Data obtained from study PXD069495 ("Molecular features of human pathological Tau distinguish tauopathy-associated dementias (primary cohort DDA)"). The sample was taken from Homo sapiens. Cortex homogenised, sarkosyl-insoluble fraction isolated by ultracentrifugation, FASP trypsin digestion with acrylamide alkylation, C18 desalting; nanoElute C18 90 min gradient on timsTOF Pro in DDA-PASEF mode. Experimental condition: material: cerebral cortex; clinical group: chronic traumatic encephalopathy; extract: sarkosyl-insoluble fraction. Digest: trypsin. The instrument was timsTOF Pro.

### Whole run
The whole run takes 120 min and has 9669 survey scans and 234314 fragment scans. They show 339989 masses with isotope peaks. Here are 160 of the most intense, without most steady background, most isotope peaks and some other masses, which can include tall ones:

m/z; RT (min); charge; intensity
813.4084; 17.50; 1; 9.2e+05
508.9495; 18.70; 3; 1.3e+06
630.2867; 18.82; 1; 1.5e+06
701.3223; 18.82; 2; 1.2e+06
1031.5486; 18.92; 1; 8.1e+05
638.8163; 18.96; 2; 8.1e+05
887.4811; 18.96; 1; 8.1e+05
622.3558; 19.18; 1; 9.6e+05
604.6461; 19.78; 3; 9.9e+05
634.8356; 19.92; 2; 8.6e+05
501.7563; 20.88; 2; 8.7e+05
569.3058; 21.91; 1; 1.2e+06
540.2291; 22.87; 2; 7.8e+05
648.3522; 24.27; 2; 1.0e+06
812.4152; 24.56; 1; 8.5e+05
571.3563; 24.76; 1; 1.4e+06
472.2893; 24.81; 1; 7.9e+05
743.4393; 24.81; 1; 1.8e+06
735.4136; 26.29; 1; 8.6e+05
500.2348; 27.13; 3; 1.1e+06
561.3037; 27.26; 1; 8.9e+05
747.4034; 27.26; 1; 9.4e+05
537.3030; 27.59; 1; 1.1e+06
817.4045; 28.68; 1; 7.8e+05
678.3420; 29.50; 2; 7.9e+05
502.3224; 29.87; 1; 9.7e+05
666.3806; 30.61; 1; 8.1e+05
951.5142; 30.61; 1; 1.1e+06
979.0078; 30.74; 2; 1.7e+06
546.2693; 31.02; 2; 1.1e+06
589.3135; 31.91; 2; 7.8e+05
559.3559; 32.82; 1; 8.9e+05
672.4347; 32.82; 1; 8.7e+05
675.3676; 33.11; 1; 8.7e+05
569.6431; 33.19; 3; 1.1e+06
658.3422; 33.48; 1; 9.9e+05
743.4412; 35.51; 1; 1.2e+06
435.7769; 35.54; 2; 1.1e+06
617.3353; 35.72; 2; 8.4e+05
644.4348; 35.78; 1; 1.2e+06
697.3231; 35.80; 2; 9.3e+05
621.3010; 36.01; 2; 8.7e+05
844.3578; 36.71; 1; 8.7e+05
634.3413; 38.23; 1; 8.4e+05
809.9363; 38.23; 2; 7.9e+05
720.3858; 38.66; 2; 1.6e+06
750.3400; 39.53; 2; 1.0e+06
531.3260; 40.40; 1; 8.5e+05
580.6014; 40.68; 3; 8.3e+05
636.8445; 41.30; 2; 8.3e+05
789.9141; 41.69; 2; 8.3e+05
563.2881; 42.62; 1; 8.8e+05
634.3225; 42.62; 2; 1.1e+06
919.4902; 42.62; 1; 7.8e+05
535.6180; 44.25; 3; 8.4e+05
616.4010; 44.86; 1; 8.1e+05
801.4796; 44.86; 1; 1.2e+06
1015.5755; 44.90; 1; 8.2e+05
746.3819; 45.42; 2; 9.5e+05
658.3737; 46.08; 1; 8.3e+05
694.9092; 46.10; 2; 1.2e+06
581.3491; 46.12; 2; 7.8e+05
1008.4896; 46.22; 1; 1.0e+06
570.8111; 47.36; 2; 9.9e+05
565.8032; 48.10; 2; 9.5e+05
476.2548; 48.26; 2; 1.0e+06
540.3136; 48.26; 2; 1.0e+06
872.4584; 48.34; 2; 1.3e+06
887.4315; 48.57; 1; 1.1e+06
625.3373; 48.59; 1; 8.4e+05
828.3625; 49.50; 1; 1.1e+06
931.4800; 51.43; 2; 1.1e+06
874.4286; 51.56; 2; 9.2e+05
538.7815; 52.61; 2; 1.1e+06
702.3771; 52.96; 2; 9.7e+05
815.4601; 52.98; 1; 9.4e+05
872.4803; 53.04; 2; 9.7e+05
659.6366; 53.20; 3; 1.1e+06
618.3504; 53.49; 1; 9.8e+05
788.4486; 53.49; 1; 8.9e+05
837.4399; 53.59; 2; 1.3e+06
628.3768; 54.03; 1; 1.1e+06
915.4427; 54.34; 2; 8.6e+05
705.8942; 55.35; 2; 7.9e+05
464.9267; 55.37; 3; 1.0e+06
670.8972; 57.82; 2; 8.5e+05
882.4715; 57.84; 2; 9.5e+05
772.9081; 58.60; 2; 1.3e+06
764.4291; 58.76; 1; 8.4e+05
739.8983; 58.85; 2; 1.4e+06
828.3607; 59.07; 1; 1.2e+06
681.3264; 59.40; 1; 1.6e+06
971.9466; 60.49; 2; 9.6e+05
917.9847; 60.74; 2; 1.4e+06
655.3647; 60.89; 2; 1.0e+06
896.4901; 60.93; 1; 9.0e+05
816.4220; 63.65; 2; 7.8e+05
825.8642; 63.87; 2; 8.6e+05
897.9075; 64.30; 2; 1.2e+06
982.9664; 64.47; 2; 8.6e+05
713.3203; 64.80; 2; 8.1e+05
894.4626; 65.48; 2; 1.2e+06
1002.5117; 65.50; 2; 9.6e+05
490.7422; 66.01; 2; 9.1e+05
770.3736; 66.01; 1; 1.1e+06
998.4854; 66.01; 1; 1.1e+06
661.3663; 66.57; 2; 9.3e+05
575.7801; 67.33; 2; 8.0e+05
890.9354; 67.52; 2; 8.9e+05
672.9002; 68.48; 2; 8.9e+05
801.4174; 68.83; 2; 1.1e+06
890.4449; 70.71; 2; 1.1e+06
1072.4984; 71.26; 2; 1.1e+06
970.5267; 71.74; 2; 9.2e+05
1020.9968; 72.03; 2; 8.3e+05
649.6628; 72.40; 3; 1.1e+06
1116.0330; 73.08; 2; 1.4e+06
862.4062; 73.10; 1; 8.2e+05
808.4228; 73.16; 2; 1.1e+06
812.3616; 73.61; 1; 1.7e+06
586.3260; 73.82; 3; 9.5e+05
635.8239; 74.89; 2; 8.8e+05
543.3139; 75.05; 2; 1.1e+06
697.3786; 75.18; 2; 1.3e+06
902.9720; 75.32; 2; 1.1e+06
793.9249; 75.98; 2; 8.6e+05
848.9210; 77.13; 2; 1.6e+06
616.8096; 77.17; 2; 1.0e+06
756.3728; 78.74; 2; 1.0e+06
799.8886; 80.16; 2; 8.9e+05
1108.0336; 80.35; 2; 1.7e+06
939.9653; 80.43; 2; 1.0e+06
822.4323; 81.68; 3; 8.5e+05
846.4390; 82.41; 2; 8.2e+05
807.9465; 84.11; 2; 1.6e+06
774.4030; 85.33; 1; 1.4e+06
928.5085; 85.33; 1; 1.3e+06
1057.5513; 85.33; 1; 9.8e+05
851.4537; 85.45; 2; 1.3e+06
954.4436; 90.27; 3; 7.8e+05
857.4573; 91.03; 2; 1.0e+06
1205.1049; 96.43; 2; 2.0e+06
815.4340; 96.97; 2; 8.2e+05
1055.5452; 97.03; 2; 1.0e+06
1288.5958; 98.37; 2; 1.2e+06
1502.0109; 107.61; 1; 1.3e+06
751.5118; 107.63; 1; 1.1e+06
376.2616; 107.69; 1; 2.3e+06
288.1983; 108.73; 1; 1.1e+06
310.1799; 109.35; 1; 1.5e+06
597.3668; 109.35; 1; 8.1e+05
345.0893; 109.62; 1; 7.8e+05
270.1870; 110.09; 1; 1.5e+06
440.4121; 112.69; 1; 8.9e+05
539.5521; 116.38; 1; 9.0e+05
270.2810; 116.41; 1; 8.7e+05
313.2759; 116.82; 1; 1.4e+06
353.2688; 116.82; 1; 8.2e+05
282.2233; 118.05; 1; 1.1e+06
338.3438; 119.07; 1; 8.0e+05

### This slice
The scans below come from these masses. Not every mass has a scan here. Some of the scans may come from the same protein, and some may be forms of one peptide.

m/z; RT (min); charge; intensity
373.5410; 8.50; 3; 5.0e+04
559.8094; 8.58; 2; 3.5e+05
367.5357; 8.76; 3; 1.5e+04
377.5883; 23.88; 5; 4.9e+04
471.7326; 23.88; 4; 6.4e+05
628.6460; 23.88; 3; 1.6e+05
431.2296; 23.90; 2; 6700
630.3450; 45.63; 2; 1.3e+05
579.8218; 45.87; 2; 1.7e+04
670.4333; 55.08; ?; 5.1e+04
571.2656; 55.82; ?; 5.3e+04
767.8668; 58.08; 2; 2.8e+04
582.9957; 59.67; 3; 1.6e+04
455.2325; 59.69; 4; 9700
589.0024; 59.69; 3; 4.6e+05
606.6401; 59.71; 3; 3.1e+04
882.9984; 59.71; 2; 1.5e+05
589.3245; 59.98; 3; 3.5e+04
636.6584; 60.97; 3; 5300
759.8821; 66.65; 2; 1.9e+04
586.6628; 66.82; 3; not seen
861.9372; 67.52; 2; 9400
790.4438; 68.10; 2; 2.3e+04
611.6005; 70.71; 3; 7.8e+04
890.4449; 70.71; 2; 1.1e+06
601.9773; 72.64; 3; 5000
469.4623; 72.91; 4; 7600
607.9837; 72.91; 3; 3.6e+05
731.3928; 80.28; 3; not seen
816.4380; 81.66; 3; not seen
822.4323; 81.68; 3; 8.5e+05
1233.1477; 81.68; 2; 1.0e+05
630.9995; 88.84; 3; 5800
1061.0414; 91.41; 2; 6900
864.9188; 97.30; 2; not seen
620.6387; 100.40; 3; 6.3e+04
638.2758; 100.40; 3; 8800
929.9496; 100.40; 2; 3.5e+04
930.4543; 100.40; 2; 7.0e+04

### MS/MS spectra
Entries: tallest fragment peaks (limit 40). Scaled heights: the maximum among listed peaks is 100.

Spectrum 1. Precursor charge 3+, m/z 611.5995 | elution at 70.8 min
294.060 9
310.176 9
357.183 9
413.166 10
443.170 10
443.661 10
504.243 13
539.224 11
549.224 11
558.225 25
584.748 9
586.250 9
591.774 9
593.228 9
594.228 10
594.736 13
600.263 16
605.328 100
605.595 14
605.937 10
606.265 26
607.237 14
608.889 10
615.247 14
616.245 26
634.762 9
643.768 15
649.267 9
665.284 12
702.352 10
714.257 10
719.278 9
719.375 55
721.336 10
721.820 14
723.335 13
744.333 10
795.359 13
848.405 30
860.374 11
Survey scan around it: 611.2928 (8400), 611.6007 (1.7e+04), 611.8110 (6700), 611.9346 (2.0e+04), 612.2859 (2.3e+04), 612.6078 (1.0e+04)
First choice: GADFLVTEVENGGSLGSK with an iron(III) ion in place of three protons (+52.911 Da); the site is not settled (prob. 40%); alternatively something unlisted (prob. 60%)
Protein: Pyruvate kinase PKM (PKM, P14618), if the peptide is right
Assigned peaks: b5 (504.243); y7 (605.328); prec-H2O^3 (605.595); prec-NH3^3 (605.937); y12-NH3^2 (607.237); y13^2 (665.284); y8-NH3 (702.352); y8 (719.375); y14^2 (721.820); y15^2 (795.359); y9 (848.405)

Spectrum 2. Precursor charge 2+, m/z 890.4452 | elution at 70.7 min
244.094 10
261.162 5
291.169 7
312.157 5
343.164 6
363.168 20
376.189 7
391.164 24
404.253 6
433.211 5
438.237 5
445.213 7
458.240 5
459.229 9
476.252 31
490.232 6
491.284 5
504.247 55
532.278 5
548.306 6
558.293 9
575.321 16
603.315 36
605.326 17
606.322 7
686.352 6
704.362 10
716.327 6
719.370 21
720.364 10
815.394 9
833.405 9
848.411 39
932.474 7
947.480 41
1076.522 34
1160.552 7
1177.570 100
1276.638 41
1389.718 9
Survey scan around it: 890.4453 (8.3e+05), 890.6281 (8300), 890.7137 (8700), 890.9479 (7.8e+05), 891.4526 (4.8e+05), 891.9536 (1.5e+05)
First choice: GADFLVTEVENGGSLGSK (prob. 99%)
Protein: Pyruvate kinase PKM (PKM, P14618)
Assigned peaks: b3 (244.094); int FL (261.162); y3 (291.169); int VEN (343.164); a4 (363.168); int DFL (376.189); b4 (391.164); y4 (404.253); a5 (476.252); y5 (491.284); b5 (504.247); y6 (548.306); a6 (575.321); b6 (603.315); y7 (605.326); b7-H2O (686.352); b7 (704.362); y8 (719.370); b8-H2O (815.394); b8 (833.405); y9 (848.411); b9 (932.474); y10 (947.480); y11 (1076.522); y12-NH3 (1160.552); y12 (1177.570); y13 (1276.638); y14 (1389.718)

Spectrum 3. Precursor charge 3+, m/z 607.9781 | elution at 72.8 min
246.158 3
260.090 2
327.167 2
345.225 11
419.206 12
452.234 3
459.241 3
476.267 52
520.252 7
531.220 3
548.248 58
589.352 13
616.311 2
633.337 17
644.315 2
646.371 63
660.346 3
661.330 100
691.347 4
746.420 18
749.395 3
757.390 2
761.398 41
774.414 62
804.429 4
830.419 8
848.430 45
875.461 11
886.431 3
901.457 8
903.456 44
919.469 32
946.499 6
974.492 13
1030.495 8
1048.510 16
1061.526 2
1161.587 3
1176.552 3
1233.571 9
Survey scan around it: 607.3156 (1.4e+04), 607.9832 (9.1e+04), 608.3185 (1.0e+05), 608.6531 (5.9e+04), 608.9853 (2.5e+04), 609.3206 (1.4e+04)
First choice: RFDEILEASDGIMVAR (prob. 99%)
Protein: Pyruvate kinase PKM (PKM, P14618)
Assigned peaks: y2 (246.158); int SDG (260.090); y3 (345.225); b3 (419.206); b7^2 (452.234); y4-NH3 (459.241); y4 (476.267); a4 (520.252); b4-NH3 (531.220); b4 (548.248); y5 (589.352); a5 (633.337); y6 (646.371); b5 (661.330); a6 (746.420); b6-NH3 (757.390); y7 (761.398); b6 (774.414); y8-H2O (830.419); y8 (848.430); a7 (875.461); b7-NH3 (886.431); y9-H2O (901.457); b7 (903.456); y9 (919.469); a8 (946.499); b8 (974.492); y10-H2O (1030.495); y10 (1048.510); b9 (1061.526); y11 (1161.587); b10 (1176.552); b11 (1233.571)

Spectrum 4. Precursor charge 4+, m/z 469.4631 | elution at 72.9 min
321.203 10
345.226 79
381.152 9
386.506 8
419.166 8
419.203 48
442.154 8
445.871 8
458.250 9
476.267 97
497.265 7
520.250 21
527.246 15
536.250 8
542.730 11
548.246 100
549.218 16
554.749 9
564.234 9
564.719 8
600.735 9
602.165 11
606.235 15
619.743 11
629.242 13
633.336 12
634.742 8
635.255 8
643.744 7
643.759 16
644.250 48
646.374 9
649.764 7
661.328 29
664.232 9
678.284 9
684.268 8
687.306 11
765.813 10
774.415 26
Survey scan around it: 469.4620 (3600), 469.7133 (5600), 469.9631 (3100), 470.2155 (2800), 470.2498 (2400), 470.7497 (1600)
Compared with scan 3, this peptide measures about 52.91 Da heavier. The peaks in common include that scan's b3, b4, b5, b6, y3, y4 and y6.
First choice: RFDEILEASDGIMVAR with an iron(III) ion in place of three protons (+52.911 Da); the site is not settled (prob. 90%)
Protein: Pyruvate kinase PKM (PKM, P14618)
Assigned peaks: y3 (345.226); b3 (419.203); y4 (476.267); a4 (520.250); b4 (548.246); b10-H2O^2 (606.235); a5 (633.336); b11-H2O^2 (634.742); b11^2 (643.744); y6 (646.374); b5 (661.328); b13^2 (765.813); b6 (774.415)

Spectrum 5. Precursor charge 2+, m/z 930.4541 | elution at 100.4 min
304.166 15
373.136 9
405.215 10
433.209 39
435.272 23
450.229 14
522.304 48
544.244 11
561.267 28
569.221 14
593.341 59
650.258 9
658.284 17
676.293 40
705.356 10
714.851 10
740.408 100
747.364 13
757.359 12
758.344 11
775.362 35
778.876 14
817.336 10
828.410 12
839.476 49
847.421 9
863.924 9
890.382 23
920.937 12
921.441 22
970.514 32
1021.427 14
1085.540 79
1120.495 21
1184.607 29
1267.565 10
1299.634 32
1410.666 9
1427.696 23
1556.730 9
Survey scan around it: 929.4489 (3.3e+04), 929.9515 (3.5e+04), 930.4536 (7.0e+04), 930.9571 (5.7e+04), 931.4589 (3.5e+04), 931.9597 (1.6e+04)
First choice: FGVEQDVDMVFASFIR (prob. 99%)
Protein: Pyruvate kinase PKM (PKM, P14618)
Assigned peaks: b3 (304.166); int EQD (373.136); a4 (405.215); b4 (433.209); y3 (435.272); y4 (522.304); b5-NH3 (544.244); b5 (561.267); y5 (593.341); b6-H2O (658.284); b6 (676.293); y12-H2O^2 (705.356); y6 (740.408); a7 (747.364); b7-H2O (757.359); b7-NH3 (758.344); b7 (775.362); y13^2 (778.876); y14^2 (828.410); y7 (839.476); b8 (890.382); prec-H2O^2 (921.441); y8 (970.514); b9 (1021.427); y9 (1085.540); b10 (1120.495); y10 (1184.607); b11 (1267.565); y11 (1299.634); y12-NH3 (1410.666); y12 (1427.696); y13 (1556.730)

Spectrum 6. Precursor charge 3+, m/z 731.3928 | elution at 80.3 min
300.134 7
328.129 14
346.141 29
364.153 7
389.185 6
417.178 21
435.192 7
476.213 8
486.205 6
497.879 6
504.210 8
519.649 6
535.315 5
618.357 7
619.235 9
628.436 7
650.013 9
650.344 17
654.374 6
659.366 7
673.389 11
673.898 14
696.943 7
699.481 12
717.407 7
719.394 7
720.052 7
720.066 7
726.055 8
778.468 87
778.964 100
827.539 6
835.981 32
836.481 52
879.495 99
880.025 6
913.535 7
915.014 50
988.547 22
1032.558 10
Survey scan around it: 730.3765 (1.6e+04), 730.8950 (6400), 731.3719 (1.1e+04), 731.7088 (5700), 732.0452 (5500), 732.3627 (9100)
First choice: ESFASDPILYRPVAVALDTK (prob. 90%)
Protein: Pyruvate kinase PKM (PKM, P14618)
Assigned peaks: b3-H2O (346.141); b3 (364.153); b4-H2O (417.178); b4 (435.192); b5-H2O (504.210); y10^2 (535.315); b6-H2O (619.235); y18^3 (659.366); y12^2 (673.389); y7 (717.407); y14^2 (778.468); y14^2 13C (778.964); y15^2 (835.981); y15^2 13C (836.481); y16^2 (879.495); y9 (913.535); y17^2 (915.014); y18^2 (988.547)

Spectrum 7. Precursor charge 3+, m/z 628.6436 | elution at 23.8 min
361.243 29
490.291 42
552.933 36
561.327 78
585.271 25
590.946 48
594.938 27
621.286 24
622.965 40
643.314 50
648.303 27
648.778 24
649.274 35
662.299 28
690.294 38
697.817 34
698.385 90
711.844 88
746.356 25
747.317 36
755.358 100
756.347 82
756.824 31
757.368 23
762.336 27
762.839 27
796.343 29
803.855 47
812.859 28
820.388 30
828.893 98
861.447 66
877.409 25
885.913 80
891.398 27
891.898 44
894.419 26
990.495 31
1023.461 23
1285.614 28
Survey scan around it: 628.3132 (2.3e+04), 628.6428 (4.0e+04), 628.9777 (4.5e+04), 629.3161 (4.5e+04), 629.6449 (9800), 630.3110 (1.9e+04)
First choice: LNFSHGTHEYHAETIK (prob. 99%)
Protein: Pyruvate kinase PKM (PKM, P14618)
Assigned peaks: y3 (361.243); y4 (490.291); y14^3 (552.933); y5 (561.327); y15^3 (590.946); prec-NH3^3 (622.965); y11^2 (643.314); b11^2 (662.299); b12^2 (697.817); y6 (698.385); y12^2 (711.844); y13-H2O^2 (746.356); y13^2 (755.358); b7 (757.368); b13^2 (762.336); b13^2 13C (762.839); b14-H2O^2 (803.855); b14^2 (812.859); y14-NH3^2 (820.388); y14^2 (828.893); y7 (861.447); b8-NH3 (877.409); y15^2 (885.913); b8 (894.419); y8 (990.495); b9 (1023.461); y11 (1285.614)

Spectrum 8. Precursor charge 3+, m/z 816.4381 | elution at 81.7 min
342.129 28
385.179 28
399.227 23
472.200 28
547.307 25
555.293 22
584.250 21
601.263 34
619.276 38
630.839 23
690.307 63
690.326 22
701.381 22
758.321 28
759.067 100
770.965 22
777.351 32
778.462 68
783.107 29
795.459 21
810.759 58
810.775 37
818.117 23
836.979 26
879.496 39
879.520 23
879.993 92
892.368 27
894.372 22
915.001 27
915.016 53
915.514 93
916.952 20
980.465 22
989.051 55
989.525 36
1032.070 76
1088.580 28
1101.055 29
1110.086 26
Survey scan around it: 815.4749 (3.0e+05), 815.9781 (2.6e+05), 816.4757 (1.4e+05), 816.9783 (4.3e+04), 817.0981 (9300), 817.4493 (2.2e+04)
First choice: TAT[Dehydrated]ESFASDPILYRPVAVALDTK (prob. 15%); alternatively T[Dehydrated]ATESFASDPILYRPVAVALDTK (prob. 15%); alternatively TATE[Dehydrated]SFASDPILYRPVAVALDTK (prob. 5%); alternatively something unlisted (prob. 65%)
These differ only in where the modification sits.
Protein: Pyruvate kinase PKM (PKM, P14618), if the peptide is right
Assigned peaks for the first candidate: b4 (385.179); int VALD (399.227); b5 (472.200); y5 (547.307); b6-H2O (601.263); b6 (619.276); b7 (690.307); b8 (777.351); y14^2 (778.462); prec-NH3^3 (810.759); y16^2 (879.496); b9 (892.368); y17^2 (915.016); y17^2 13C (915.514); y19^2 (1032.070)

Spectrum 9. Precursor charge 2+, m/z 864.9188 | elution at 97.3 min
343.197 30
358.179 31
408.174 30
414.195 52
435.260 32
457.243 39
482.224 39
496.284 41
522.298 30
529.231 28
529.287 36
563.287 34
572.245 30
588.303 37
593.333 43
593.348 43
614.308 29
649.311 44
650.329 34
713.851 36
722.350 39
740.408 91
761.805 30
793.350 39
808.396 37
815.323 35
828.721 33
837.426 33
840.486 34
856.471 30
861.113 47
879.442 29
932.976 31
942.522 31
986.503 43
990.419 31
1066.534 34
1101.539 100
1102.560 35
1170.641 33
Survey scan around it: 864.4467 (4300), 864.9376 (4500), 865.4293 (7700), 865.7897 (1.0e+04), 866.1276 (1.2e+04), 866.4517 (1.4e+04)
Relative to scan 5, this peptide measures about 131.07 Da lighter. The peaks in common include scan 5's y4, y5 and y6.
First choice: GVEQDVDM[Oxidation]VFASFIR (prob. 99%)
Protein: Pyruvate kinase PKM (PKM, P14618)
Assigned peaks: b4 (414.195); y4 (522.298); b5 (529.231); y5 (593.348); y11-H2O^2 (649.311); y12-NH3^2 (713.851); y12^2 (722.350); y6 (740.408); y8 (986.503); y9 (1101.539)

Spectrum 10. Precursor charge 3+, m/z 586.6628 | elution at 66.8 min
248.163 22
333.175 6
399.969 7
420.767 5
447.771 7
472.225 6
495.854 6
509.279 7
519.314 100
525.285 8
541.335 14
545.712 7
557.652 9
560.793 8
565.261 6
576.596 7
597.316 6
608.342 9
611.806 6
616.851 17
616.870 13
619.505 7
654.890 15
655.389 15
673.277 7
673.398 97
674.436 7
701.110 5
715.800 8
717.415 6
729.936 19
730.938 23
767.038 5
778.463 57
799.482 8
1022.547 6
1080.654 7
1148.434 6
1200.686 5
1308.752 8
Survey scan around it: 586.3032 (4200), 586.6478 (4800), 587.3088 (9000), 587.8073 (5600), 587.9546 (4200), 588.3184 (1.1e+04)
Compared with scan 6, the neutral mass is about 434.19 Da lighter. Recurring here: scan 6's y7, y12^2 and y14^2.
First choice: SDPILYRPVAVALDTK (prob. 90%)
Protein: Pyruvate kinase PKM (PKM, P14618)
Assigned peaks: y2 (248.163); y14^3 (519.314); y15^3 (557.652); y11-NH3^2 (608.342); y11^2 (616.851); y12^2 (673.398); y7 (717.415); y13^2 (729.936); y14^2 (778.463)

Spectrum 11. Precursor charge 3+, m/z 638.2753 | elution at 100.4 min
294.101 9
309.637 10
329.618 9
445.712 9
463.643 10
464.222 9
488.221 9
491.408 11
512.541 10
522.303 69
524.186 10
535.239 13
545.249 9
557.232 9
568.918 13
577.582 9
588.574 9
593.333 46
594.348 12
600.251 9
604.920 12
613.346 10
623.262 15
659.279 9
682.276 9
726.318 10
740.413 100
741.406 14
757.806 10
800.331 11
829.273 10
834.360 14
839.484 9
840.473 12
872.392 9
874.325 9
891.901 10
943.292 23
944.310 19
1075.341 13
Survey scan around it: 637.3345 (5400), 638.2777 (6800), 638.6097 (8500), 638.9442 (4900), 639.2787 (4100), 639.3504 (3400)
First choice: FGVEQDVDMVFASFIR with an iron(III) ion in place of three protons (+52.911 Da); the site is not settled (prob. 40%); alternatively something unlisted (prob. 60%)
Protein: Pyruvate kinase PKM (PKM, P14618), if the peptide is right
Assigned peaks: y4 (522.303); y5 (593.333); y6 (740.413); y7 (839.484); b8 (943.292)

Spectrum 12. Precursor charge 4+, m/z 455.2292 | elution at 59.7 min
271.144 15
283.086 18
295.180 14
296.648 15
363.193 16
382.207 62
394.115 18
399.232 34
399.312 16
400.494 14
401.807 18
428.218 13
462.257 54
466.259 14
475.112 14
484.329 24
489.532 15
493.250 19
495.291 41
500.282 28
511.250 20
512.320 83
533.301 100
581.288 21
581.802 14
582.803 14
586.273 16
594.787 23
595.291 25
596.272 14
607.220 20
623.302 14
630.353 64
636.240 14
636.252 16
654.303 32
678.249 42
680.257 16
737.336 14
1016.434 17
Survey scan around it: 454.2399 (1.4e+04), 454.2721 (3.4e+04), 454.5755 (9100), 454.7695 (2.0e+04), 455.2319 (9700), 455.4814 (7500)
First choice: KGVNLPGAAVDLPAVSEK with an iron(III) ion in place of three protons (+52.911 Da) (unlocalised) (prob. 40%); alternatively something unlisted (prob. 60%)
Protein: Pyruvate kinase PKM (PKM, P14618), if the peptide is right
Assigned peaks: int GVN (271.144); y3 (363.193); b4-NH3 (382.207); b4 (399.232); y4 (462.257); a5 (484.329); b5-NH3 (495.291); b5 (512.320); y5 (533.301); b12-NH3^2 (586.273); b12^2 (594.787); b12^2 13C (595.291); y12-H2O^2 (596.272); y6 (630.353)

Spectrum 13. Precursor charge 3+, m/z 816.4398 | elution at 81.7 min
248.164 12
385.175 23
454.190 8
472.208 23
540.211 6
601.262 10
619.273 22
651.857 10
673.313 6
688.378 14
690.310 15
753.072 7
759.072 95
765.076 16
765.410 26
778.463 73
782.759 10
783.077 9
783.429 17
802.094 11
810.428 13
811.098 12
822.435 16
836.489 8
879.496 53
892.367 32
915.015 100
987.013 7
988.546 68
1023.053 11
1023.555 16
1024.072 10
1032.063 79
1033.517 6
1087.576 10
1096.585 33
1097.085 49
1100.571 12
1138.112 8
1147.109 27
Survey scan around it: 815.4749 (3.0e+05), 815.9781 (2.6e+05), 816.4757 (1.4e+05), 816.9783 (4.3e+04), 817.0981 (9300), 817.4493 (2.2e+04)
First choice: T[Dehydrated]ATESFASDPILYRPVAVALDTK (prob. 30%); alternatively TAT[Dehydrated]ESFASDPILYRPVAVALDTK (prob. 5%); alternatively something unlisted (prob. 65%)
These differ only in where the modification sits.
Protein: Pyruvate kinase PKM (PKM, P14618), if the peptide is right
Assigned peaks for the first candidate: y2 (248.164); b4 (385.175); b5-H2O (454.190); b5 (472.208); b6-H2O (601.262); b6 (619.273); b7 (690.310); y21^3 (765.076); y21^3 13C (765.410); y14^2 (778.463); prec-H2O^3 (810.428); y16^2 (879.496); b9 (892.367); y17^2 (915.015); y18^2 (988.546); y19-H2O^2 (1023.053); y19-NH3^2 (1023.555); y19^2 (1032.063); y20-H2O^2 (1087.576); y20^2 (1096.585); y20^2 13C (1097.085); b21^2 (1100.571); y21-H2O^2 (1138.112); y21^2 (1147.109)

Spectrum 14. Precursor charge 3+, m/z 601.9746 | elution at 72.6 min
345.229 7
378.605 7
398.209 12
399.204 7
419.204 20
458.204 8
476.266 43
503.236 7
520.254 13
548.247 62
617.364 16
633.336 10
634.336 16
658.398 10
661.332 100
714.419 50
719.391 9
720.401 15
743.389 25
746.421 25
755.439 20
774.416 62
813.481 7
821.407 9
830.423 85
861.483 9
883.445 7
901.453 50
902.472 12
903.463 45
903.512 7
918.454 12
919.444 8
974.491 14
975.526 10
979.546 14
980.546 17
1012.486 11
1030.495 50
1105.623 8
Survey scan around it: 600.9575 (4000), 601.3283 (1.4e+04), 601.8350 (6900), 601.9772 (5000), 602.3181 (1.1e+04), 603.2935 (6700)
Relative to scan 3, this peptide measures about 18.01 Da lighter. Recurring here: that scan's b3, b4, b5, b6, b7, b8, y3 and y4. Moved by the same mass: scan 3's y7 to 743.389, y8 to 830.423, y9 to 901.453, y10 to 1030.495.
First choice: RFDEILEASD[Dehydrated]GIMVAR (prob. 80%); alternatively RFDEILEAS[Dehydrated]DGIMVAR (prob. 5%); alternatively something unlisted (prob. 15%)
These differ only in where the modification sits.
Protein: Pyruvate kinase PKM (PKM, P14618)
Assigned peaks for the first candidate: y3 (345.229); b3 (419.204); y4 (476.266); a4 (520.254); b4 (548.247); a5 (633.336); b5 (661.332); y7 (743.389); a6 (746.421); b6 (774.416); y8 (830.423); y9-H2O (883.445); y9 (901.453); b7 (903.463); b8 (974.491); y10-H2O (1012.486); y10 (1030.495)

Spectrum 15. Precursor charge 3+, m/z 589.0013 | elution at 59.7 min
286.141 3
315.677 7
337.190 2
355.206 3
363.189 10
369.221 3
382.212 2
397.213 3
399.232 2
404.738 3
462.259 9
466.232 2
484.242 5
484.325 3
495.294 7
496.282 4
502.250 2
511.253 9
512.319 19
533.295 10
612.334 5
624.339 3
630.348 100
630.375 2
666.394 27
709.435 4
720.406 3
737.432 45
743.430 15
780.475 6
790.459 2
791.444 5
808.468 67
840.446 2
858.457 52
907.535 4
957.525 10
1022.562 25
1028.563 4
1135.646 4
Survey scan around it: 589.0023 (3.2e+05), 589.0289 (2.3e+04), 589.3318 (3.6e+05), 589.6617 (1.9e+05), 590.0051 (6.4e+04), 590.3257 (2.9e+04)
First choice: KGVNLPGAAVDLPAVSEK (prob. 99%)
Protein: Pyruvate kinase PKM (PKM, P14618)
Assigned peaks: int AVD (286.141); y6^2 (315.677); y3 (363.189); b8^2 (369.221); b4-NH3 (382.212); b4 (399.232); b9^2 (404.738); y4 (462.259); int PAVSE (484.242); a5 (484.325); b5-NH3 (495.294); int PGAAVD (511.253); b5 (512.319); y5 (533.295); y6-H2O (612.334); y6 (630.348); b7 (666.394); a8 (709.435); b8-NH3 (720.406); b8 (737.432); y7 (743.430); a9 (780.475); b9-H2O (790.459); b9-NH3 (791.444); b9 (808.468); y8-H2O (840.446); y8 (858.457); b10 (907.535); y9 (957.525); b11 (1022.562); y10 (1028.563); b12 (1135.646)

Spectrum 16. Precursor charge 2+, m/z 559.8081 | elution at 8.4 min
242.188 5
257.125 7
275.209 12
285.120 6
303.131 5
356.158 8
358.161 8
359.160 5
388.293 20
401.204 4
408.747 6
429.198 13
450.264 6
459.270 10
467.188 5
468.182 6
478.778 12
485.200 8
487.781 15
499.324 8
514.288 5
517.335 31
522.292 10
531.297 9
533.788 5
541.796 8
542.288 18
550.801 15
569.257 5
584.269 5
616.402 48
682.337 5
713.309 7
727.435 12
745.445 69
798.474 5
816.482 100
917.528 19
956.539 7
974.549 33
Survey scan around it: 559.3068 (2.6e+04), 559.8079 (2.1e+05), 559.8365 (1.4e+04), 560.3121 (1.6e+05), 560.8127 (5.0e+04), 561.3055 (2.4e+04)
First choice: GSGTAEVELKK (prob. 99%)
Protein: Pyruvate kinase PKM (PKM, P14618)
Assigned peaks: int LK (242.188); y2 (275.209); b4-H2O (285.120); b4 (303.131); b5-H2O (356.158); int EVE (358.161); int GTAE (359.160); y3 (388.293); int TAEV (401.204); y7^2 (408.747); int AEVE (429.198); y8-H2O^2 (450.264); y8^2 (459.270); y9-H2O^2 (478.778); b6-H2O (485.200); y9^2 (487.781); y4-H2O (499.324); y4 (517.335); y10-H2O^2 (522.292); y10^2 (531.297); prec-H2O^2 (550.801); b7-H2O (584.269); y5 (616.402); b8-H2O (713.309); y6-H2O (727.435); y6 (745.445); y7-H2O (798.474); y7 (816.482); y8 (917.528); y9-H2O (956.539); y9 (974.549)

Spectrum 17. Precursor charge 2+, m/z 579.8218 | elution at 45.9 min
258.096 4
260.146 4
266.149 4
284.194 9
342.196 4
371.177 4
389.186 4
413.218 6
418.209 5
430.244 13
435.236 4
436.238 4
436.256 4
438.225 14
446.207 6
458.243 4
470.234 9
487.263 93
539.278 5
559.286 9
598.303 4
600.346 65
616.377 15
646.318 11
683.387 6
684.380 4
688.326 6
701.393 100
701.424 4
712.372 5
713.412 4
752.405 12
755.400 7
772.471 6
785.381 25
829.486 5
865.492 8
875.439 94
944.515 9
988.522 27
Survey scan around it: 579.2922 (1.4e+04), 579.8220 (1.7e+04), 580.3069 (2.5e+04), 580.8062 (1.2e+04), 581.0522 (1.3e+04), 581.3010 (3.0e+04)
First choice: GIIC[Propionamide]TIGPASR (prob. 99%)
Protein: Pyruvate kinase PKM (PKM, P14618)
Assigned peaks: b3 (284.194); y7-H2O^2 (342.196); int IC[Propionamide]T-H2O (371.177); int IC[Propionamide]T (389.186); y4-NH3 (413.218); y4 (430.244); y8^2 (438.225); int C[Propionamide]TIG (446.207); b4 (458.243); y5-NH3 (470.234); y5 (487.263); b5 (559.286); y6 (600.346); y7-H2O (683.387); y7 (701.393); y8 (875.439); y9 (988.522)

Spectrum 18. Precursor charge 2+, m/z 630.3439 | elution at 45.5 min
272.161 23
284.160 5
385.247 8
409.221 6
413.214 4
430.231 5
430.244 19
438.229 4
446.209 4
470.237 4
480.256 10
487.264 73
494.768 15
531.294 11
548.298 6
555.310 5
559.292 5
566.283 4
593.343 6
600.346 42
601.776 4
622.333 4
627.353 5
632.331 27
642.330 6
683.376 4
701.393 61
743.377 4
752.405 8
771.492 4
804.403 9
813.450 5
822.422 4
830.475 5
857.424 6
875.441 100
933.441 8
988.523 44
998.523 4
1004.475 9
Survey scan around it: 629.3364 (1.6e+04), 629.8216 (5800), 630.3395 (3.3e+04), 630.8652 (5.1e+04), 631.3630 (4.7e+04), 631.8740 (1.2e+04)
Against scan 17, this peptide measures about 101.04 Da heavier. Recurring here: that scan's y4, y5, y6, y7, y8, y8^2 and y9. Moved by the same mass: scan 17's b3 to 385.247 (b4 here), b4 to 559.292 (b5 here).
First choice: TGIIC[Propionamide]TIGPASR (prob. 99%)
Protein: Pyruvate kinase PKM (PKM, P14618)
Assigned peaks: b3 (272.161); b4 (385.247); y4-NH3 (413.214); y4 (430.244); y8^2 (438.229); int C[Propionamide]TIG (446.209); y5-NH3 (470.237); y5 (487.264); y9^2 (494.768); a5 (531.294); b5 (559.292); y6 (600.346); b6-H2O (642.330); y7-H2O (683.376); y7 (701.393); y8-H2O (857.424); y8 (875.441); y9 (988.523); b10 (998.523)

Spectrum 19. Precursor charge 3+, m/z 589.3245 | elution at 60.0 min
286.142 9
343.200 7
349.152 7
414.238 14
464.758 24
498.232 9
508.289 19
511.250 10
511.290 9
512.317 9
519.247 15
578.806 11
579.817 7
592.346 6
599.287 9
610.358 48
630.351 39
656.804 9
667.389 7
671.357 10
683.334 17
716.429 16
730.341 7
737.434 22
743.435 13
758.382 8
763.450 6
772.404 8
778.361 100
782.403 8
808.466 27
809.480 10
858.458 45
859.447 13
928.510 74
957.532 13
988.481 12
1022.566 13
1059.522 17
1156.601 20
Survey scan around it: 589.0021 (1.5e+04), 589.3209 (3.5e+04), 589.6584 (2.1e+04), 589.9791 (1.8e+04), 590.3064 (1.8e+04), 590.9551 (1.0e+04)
First choice: KGVNLPGAAVDLPAVSEK isolated at M+1 (prob. 60%); alternatively something unlisted (prob. 40%)
Protein: Pyruvate kinase PKM (PKM, P14618), if the peptide is right
Assigned peaks: int AVD (286.142); int PGAAVD (511.250); b5 (512.317); y12^2 (578.806); b6-NH3 (592.346); y6 (630.351); b8 (737.434); y7 (743.435); b9 (808.466); y8 (858.458); y9 (957.532); b11 (1022.566); y12 (1156.601)

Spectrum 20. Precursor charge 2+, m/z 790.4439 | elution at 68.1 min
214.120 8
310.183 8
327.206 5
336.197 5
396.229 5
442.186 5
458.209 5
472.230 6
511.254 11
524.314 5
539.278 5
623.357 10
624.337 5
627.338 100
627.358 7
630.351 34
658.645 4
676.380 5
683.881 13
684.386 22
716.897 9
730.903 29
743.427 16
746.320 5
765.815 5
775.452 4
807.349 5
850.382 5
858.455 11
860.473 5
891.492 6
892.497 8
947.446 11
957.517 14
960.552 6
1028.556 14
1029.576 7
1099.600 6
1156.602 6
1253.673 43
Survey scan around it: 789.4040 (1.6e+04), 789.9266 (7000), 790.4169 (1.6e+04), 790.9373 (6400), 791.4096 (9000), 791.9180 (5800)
Relative to scan 15, the neutral mass is about 185.11 Da lighter. The peaks in common include that scan's y6, y7, y8, y9 and y10. Shifted by that mass: scan 15's b4 to 214.120 (b2 here), b5 to 327.206 (b3 here), b9 to 623.357 (b7 here).
First choice: VNLPGAAVDLPAVSEK (prob. 99%)
Protein: Pyruvate kinase PKM (PKM, P14618)
Assigned peaks: b2 (214.120); b3 (327.206); b7 (623.357); y13^2 (627.338); y6 (630.351); y14^2 (683.881); y14^2 13C (684.386); y7 (743.427); y8 (858.455); y9 (957.517); y10 (1028.556); b11-H2O (1029.576); y11 (1099.600); y12 (1156.602); y13 (1253.673)

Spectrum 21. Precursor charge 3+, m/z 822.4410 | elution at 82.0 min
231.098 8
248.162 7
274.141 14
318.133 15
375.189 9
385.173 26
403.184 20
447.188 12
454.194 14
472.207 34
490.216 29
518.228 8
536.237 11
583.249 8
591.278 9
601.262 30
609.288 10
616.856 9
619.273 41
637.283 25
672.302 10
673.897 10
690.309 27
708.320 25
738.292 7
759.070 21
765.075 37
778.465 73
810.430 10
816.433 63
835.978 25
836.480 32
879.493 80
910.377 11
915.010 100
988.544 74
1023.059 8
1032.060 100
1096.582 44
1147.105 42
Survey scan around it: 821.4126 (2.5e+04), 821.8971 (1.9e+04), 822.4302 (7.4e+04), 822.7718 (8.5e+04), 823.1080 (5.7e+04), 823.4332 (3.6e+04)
Compared with scan 6, the neutral mass is about 273.14 Da heavier. Shared peaks include that scan's y14^2, y15^2, y16^2, y17^2 and y18^2. Moved by the same mass: scan 6's b3 to 637.283 (b6 here), b4 to 708.320 (b7 here).
First choice: TATESFASDPILYRPVAVALDTK (prob. 90%)
Protein: Pyruvate kinase PKM (PKM, P14618)
Assigned peaks: int TE (231.098); y2 (248.162); b3 (274.141); a4 (375.189); b4-H2O (385.173); b4 (403.184); b5-H2O (472.207); b5 (490.216); a6 (609.288); y11^2 (616.856); b6-H2O (619.273); b6 (637.283); b7-H2O (690.309); b7 (708.320); y21^3 (765.075); y14^2 (778.465); prec-H2O^3 (816.433); y15^2 (835.978); y15^2 13C (836.480); y16^2 (879.493); b9 (910.377); y17^2 (915.010); y18^2 (988.544); y19-H2O^2 (1023.059); y19^2 (1032.060); y20^2 (1096.582); y21^2 (1147.105)

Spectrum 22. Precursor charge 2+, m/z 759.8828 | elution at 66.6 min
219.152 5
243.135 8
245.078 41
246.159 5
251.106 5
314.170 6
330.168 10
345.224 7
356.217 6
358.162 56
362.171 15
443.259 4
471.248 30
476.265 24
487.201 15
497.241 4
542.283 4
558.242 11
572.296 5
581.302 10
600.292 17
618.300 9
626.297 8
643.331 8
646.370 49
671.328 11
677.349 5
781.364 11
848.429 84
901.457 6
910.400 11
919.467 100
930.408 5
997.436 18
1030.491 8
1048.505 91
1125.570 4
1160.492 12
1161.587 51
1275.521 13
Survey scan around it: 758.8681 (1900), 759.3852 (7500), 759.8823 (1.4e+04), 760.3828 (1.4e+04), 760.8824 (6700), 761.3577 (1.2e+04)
Against scan 3, this peptide measures about 303.16 Da lighter. The peaks in common include scan 3's y2, y3, y4, y6, y8, y9, y10 and y11. Moved by the same mass: that scan's b5 to 358.162 (b3 here), b6 to 471.248 (b4 here), b7 to 600.292 (b5 here), b8 to 671.328 (b6 here), b11 to 930.408 (b9 here).
First choice: DEILEASDGIMVAR (prob. 99%)
Protein: Pyruvate kinase PKM (PKM, P14618)
Assigned peaks: int EI (243.135); b2 (245.078); y2 (246.159); int LEA (314.170); a3 (330.168); y3 (345.224); int EIL (356.217); b3 (358.162); b4 (471.248); y4 (476.265); y11-H2O^2 (572.296); y11^2 (581.302); b5 (600.292); a6 (643.331); y6 (646.370); b6 (671.328); y8 (848.429); y9-H2O (901.457); y9 (919.467); b9 (930.408); y10-H2O (1030.491); y10 (1048.505); y11 (1161.587)

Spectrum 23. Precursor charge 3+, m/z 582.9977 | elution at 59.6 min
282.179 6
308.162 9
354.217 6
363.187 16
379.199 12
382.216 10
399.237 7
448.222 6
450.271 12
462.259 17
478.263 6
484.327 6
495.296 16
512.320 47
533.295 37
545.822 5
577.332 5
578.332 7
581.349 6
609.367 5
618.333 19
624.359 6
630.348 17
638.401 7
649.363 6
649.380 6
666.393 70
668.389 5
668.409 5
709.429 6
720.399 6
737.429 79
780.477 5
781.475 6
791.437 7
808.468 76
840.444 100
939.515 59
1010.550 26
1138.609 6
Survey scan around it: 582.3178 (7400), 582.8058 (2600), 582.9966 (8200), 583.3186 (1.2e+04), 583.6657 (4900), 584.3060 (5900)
Compared with scan 15, this peptide measures about 18.01 Da lighter. Shared peaks include scan 15's b5, b7, b8, b9, y3, y4, y5 and y6. Shifted by that mass: scan 15's y8 to 840.444, y9 to 939.515, y10 to 1010.550.
First choice: KGVNLPGAAVD[Dehydrated]LPAVSEK (prob. 90%)
Protein: Pyruvate kinase PKM (PKM, P14618)
Assigned peaks: int LPA (282.179); int D[Dehydrated]LP (308.162); y3 (363.187); int D[Dehydrated]LPA (379.199); b4 (399.237); y4 (462.259); a5 (484.327); b5-NH3 (495.296); b5 (512.320); y5 (533.295); b6 (609.367); y13^2 (618.333); y6 (630.348); a7 (638.401); b7-NH3 (649.363); b7 (666.393); b8-NH3 (720.399); b8 (737.429); a9 (780.477); b9-NH3 (791.437); b9 (808.468); y8 (840.444); y9 (939.515); y10 (1010.550); y12 (1138.609)

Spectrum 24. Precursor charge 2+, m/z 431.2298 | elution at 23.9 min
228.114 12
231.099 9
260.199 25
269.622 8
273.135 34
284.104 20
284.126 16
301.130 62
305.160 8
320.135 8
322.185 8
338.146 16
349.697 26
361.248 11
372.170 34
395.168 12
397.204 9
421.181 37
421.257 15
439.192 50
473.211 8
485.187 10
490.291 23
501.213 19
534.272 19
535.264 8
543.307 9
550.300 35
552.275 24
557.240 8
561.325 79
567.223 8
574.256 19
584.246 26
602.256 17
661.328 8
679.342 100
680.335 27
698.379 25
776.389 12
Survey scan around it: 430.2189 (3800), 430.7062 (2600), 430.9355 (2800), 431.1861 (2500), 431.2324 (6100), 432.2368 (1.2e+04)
Against scan 7, the neutral mass is about 1022.46 Da lighter. Recurring here: that scan's y3, y4, y5 and y6.
First choice: YHAETIK (prob. 98%)
Protein: Pyruvate kinase PKM (PKM, P14618)
Assigned peaks: int ET (231.099); y2 (260.199); a2 (273.135); b2 (301.130); int HAE-H2O (320.135); int HAE (338.146); y6^2 (349.697); y3 (361.248); b3 (372.170); y4 (490.291); b4 (501.213); y5-H2O (543.307); y5 (561.325); b5-H2O (584.246); b5 (602.256); y6 (698.379)

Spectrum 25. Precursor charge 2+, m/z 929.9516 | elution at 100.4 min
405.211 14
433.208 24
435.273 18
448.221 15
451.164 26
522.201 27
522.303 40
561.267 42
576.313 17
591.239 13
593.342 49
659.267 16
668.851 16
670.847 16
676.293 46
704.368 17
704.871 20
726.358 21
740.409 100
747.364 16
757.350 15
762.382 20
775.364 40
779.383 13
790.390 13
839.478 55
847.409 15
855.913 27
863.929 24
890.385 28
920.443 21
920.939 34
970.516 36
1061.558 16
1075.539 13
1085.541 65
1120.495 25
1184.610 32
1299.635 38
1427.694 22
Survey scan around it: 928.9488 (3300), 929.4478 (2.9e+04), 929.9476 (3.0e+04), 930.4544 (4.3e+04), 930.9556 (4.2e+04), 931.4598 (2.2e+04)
First choice: unassigned

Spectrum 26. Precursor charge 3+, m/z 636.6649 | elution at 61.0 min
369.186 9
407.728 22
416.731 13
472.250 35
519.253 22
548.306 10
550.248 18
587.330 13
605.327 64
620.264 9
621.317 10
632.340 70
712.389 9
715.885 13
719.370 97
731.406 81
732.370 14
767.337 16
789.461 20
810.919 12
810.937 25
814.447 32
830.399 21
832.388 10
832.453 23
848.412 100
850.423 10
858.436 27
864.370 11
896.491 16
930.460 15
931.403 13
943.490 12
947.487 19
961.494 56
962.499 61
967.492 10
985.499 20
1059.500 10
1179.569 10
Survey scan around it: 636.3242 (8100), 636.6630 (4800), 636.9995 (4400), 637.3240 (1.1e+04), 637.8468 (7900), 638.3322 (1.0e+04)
Relative to scan 2, the neutral mass is about 128.10 Da heavier. The peaks in common include that scan's y6, y7, y8, y9 and y10. Shifted by that mass: scan 2's b4 to 519.253 (b5 here), b5 to 632.340 (b6 here), b6 to 731.406 (b7 here), b7 to 832.453 (b8 here), b8 to 961.494 (b9 here).
First choice: KGADFLVTEVENGGSLGSK (prob. 99%)
Protein: Pyruvate kinase PKM (PKM, P14618)
Assigned peaks: b8-H2O^2 (407.728); b8^2 (416.731); b9-H2O^2 (472.250); b5 (519.253); y6 (548.306); y7 (605.327); b6 (632.340); y8 (719.370); b7 (731.406); b8-H2O (814.447); y9-H2O (830.399); b8 (832.453); y9 (848.412); y10-NH3 (930.460); b9-H2O (943.490); y10 (947.487); b9 (961.494); b9 13C (962.499); y11-NH3 (1059.500)

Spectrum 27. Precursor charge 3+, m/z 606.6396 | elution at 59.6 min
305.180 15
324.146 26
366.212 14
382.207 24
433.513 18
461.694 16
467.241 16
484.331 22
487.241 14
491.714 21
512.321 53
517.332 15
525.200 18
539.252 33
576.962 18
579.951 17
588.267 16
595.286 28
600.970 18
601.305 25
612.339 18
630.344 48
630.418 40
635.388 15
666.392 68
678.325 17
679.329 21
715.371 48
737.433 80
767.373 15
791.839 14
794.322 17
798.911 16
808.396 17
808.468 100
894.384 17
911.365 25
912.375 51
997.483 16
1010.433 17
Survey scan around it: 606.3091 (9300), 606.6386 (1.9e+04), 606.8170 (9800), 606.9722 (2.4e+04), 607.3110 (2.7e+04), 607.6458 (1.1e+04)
First choice: KGVNLPGAAVDLPAVSEK plus an iron(III) ion in place of three protons (+52.911 Da), site not determined (prob. 40%); alternatively something unlisted (prob. 60%)
Protein: Pyruvate kinase PKM (PKM, P14618), if the peptide is right
Assigned peaks: b4-NH3 (382.207); b5 (512.321); prec-NH3^3 (600.970); prec-NH3^3 13C (601.305); y6-H2O (612.339); y6 (630.344); b7 (666.392); b8 (737.433); y15^2 (767.373); y16-NH3^2 (808.396); b9 (808.468); y8 (911.365); y9 (1010.433)

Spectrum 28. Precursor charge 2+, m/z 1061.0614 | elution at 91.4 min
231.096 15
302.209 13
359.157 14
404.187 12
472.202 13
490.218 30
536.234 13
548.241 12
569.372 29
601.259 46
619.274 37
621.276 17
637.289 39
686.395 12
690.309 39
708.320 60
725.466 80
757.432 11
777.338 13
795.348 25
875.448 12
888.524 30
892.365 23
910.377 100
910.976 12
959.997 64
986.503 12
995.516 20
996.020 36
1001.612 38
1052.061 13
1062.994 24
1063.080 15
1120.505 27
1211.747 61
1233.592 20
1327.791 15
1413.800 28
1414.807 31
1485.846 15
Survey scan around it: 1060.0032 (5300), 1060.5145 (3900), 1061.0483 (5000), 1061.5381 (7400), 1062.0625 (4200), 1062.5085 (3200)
Relative to scan 21, the neutral mass is about 344.19 Da lighter. Recurring here: that scan's b5, b6, b7 and b9.
First choice: TATESFASDPILYRPVAVAL (prob. 99%)
Protein: Pyruvate kinase PKM (PKM, P14618)
Assigned peaks: int TE (231.096); y3 (302.209); b5-H2O (472.202); b5 (490.218); y6 (569.372); b6-H2O (619.274); b6 (637.289); b7-H2O (690.309); b7 (708.320); y7 (725.466); b8-H2O (777.338); b8 (795.348); y8 (888.524); b9-H2O (892.365); b9 (910.377); b18^2 (959.997); b19-H2O^2 (986.503); b19^2 (995.516); b19^2 13C (996.020); y9 (1001.612); prec-H2O^2 (1052.061); b11 (1120.505); y11 (1211.747); b12 (1233.592); y13 (1413.800); y13 13C (1414.807)

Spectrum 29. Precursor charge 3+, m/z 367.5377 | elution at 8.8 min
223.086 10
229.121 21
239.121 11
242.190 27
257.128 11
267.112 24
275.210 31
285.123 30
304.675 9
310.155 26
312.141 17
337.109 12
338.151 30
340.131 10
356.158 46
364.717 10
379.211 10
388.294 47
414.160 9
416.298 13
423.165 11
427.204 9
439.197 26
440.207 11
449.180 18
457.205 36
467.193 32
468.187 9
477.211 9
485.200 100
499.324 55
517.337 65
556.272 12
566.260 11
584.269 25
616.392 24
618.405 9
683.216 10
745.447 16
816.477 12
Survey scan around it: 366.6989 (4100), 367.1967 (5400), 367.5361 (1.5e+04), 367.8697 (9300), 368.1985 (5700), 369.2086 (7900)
Relative to scan 16, this peptide measures about 18.01 Da lighter. Shared peaks include scan 16's y2, y3, y4, y6 and y7. Shifted by that mass: scan 16's b4 to 285.123.
First choice: GSGT[Dehydrated]AEVELKK (prob. 50%); alternatively GS[Dehydrated]GTAEVELKK (prob. 35%)
These differ only in where the modification sits.
Protein: Pyruvate kinase PKM (PKM, P14618)
Assigned peaks for the first candidate: int EV (229.121); b4-H2O (267.112); y2 (275.210); b4 (285.123); b5-H2O (338.151); b5 (356.158); y6-NH3^2 (364.717); y3 (388.294); a6 (457.205); b6-H2O (467.193); b6 (485.200); y4-H2O (499.324); y4 (517.337); a7 (556.272); b7-H2O (566.260); b7 (584.269); y6 (745.447); y7 (816.477)

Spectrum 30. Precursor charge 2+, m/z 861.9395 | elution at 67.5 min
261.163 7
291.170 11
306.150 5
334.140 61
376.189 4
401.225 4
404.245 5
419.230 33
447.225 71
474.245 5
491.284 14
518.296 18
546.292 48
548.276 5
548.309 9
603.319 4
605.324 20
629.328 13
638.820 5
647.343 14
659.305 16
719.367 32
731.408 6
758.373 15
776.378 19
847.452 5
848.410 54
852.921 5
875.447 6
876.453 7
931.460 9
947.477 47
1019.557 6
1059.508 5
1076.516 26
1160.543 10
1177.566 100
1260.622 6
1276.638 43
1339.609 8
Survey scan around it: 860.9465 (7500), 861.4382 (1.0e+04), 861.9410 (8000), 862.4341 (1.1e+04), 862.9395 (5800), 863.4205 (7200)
Relative to scan 2, the neutral mass is about 57.01 Da lighter. The peaks in common include that scan's y6, y7, y8, y9, y10, y11, y12 and y13. Moved by the same mass: that scan's b5 to 447.225 (b4 here), b6 to 546.292 (b5 here), b7 to 647.343 (b6 here), b8 to 776.378 (b7 here), b9 to 875.447 (b8 here).
First choice: ADFLVTEVENGGSLGSK (prob. 99%)
Protein: Pyruvate kinase PKM (PKM, P14618)
Assigned peaks: y3 (291.170); a3 (306.150); b3 (334.140); int DFL (376.189); y4 (404.245); a4 (419.230); b4 (447.225); y10^2 (474.245); y5 (491.284); a5 (518.296); b5 (546.292); y6 (548.309); y7 (605.324); b6-H2O (629.328); y13^2 (638.820); b6 (647.343); y8 (719.367); b7-H2O (758.373); b7 (776.378); a8 (847.452); y9 (848.410); prec-H2O^2 (852.921); b8 (875.447); y10 (947.477); y11-NH3 (1059.508); y11 (1076.516); y12-NH3 (1160.543); y12 (1177.566); y13 (1276.638)

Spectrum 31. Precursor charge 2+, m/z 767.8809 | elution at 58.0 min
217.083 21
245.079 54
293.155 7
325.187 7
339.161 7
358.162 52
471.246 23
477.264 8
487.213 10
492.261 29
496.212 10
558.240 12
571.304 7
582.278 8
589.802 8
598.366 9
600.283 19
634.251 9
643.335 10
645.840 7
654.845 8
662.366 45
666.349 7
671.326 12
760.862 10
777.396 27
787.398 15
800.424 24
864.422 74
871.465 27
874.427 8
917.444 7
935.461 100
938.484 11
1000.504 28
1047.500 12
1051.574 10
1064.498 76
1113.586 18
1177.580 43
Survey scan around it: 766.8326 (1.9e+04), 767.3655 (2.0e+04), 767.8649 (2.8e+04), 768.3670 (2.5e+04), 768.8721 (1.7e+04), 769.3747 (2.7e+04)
Relative to scan 22, this peptide measures about 16.00 Da heavier. Recurring here: scan 22's b2, b3, b4, b5 and b6. Shifted by that mass: scan 22's y4 to 492.261, y6 to 662.366, y8 to 864.422, y9 to 935.461, y10 to 1064.498.
First choice: DEILEASDGIM[Oxidation]VAR (prob. 99%)
Protein: Pyruvate kinase PKM (PKM, P14618)
Assigned peaks: a2 (217.083); b2 (245.079); b3 (358.162); b4 (471.246); y4 (492.261); b5-H2O (582.278); y6-CH4SO (598.366); b5 (600.283); a6 (643.335); y12^2 (645.840); y6 (662.366); b6 (671.326); y7 (777.396); y8-CH4SO (800.424); y8 (864.422); y9-CH4SO (871.465); y9-H2O (917.444); y9 (935.461); y10-CH4SO (1000.504); y10 (1064.498); y11-CH4SO (1113.586); y11 (1177.580)

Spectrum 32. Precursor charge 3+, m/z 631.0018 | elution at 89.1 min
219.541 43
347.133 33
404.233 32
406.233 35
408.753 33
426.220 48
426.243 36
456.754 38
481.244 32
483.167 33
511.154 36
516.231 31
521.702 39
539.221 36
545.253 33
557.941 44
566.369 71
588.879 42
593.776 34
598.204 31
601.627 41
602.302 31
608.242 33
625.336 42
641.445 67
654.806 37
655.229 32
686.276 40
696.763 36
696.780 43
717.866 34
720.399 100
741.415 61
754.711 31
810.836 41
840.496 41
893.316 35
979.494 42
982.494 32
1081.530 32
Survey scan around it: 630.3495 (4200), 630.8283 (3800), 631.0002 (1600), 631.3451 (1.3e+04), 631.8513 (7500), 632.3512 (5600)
First choice: AGKPVIC[Propionamide]ATQMLESMIK (prob. 90%)
Protein: Pyruvate kinase PKM (PKM, P14618)
Assigned peaks: b8^2 (406.233); y7^2 (426.220); b9^2 (456.754); y8-H2O^2 (481.244); b6 (566.369); prec-NH3^3 (625.336); y11-NH3^2 (654.806); y6 (720.399); y8 (979.494)

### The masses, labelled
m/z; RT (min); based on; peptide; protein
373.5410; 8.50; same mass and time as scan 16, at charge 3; GSGTAEVELKK; PKM
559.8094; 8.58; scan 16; GSGTAEVELKK; PKM
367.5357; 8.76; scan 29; GSGT[Dehydrated]AEVELKK (site uncertain); PKM
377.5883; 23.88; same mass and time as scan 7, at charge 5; LNFSHGTHEYHAETIK; PKM
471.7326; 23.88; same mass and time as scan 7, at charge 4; LNFSHGTHEYHAETIK; PKM
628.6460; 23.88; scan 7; LNFSHGTHEYHAETIK; PKM
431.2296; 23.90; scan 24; YHAETIK; PKM
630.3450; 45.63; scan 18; TGIIC[Propionamide]TIGPASR; PKM
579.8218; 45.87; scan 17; GIIC[Propionamide]TIGPASR; PKM
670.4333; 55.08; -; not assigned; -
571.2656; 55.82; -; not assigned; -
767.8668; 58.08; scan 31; DEILEASDGIM[Oxidation]VAR; PKM
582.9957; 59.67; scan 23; KGVNLPGAAVD[Dehydrated]LPAVSEK; PKM
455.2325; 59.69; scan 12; KGVNLPGAAVDLPAVSEK plus an iron(III) ion in place of three protons (+52.911 Da), site not determined (only a guess); PKM, if the peptide is right
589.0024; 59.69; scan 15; KGVNLPGAAVDLPAVSEK; PKM
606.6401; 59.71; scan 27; KGVNLPGAAVDLPAVSEK and an iron(III) ion in place of three protons (+52.911 Da), position not fixed by the fragments (only a guess); PKM, if the peptide is right
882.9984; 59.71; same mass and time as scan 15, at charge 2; KGVNLPGAAVDLPAVSEK; PKM
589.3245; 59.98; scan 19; KGVNLPGAAVDLPAVSEK isolated at M+1 (uncertain); PKM, if the peptide is right
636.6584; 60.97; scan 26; KGADFLVTEVENGGSLGSK; PKM
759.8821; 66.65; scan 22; DEILEASDGIMVAR; PKM
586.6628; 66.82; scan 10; SDPILYRPVAVALDTK; PKM
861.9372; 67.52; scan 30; ADFLVTEVENGGSLGSK; PKM
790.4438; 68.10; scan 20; VNLPGAAVDLPAVSEK; PKM
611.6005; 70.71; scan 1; GADFLVTEVENGGSLGSK, carrying an iron(III) ion in place of three protons (+52.911 Da) at an undetermined site (only a guess); PKM, if the peptide is right
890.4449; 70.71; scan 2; GADFLVTEVENGGSLGSK; PKM
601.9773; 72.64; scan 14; RFDEILEASD[Dehydrated]GIMVAR (site uncertain); PKM
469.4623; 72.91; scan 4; RFDEILEASDGIMVAR plus an iron(III) ion in place of three protons (+52.911 Da), site not determined; PKM
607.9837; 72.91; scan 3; RFDEILEASDGIMVAR; PKM
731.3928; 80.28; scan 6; ESFASDPILYRPVAVALDTK; PKM
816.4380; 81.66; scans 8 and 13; T[Dehydrated]ATESFASDPILYRPVAVALDTK (only a guess); PKM, if the peptide is right
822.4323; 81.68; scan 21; TATESFASDPILYRPVAVALDTK; PKM
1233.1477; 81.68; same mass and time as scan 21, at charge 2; TATESFASDPILYRPVAVALDTK; PKM
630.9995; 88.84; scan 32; AGKPVIC[Propionamide]ATQMLESMIK; PKM
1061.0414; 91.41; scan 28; TATESFASDPILYRPVAVAL; PKM
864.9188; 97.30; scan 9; GVEQDVDM[Oxidation]VFASFIR; PKM
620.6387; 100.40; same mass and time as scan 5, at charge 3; FGVEQDVDMVFASFIR; PKM
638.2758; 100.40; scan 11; FGVEQDVDMVFASFIR and an iron(III) ion in place of three protons (+52.911 Da), position not fixed by the fragments (only a guess); PKM, if the peptide is right
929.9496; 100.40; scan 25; not assigned; -
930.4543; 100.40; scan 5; FGVEQDVDMVFASFIR; PKM

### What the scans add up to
- Scans 2, 3, 4, 5, 6, 7, 9, 10, 14, 15, 16, 17, 18, 20, 21, 22, 23, 24, 26, 28, 29, 30, 31 and 32: 19 peptides of Pyruvate kinase PKM (PKM, P14618). These scans cover residues 45-56, 74-89, 93-115, 126-136, 188-224, 231-246, 279-294 and 320-336 of its 531 residues. Scans 1, 8, 11, 12, 13, 19 and 27 may belong here too.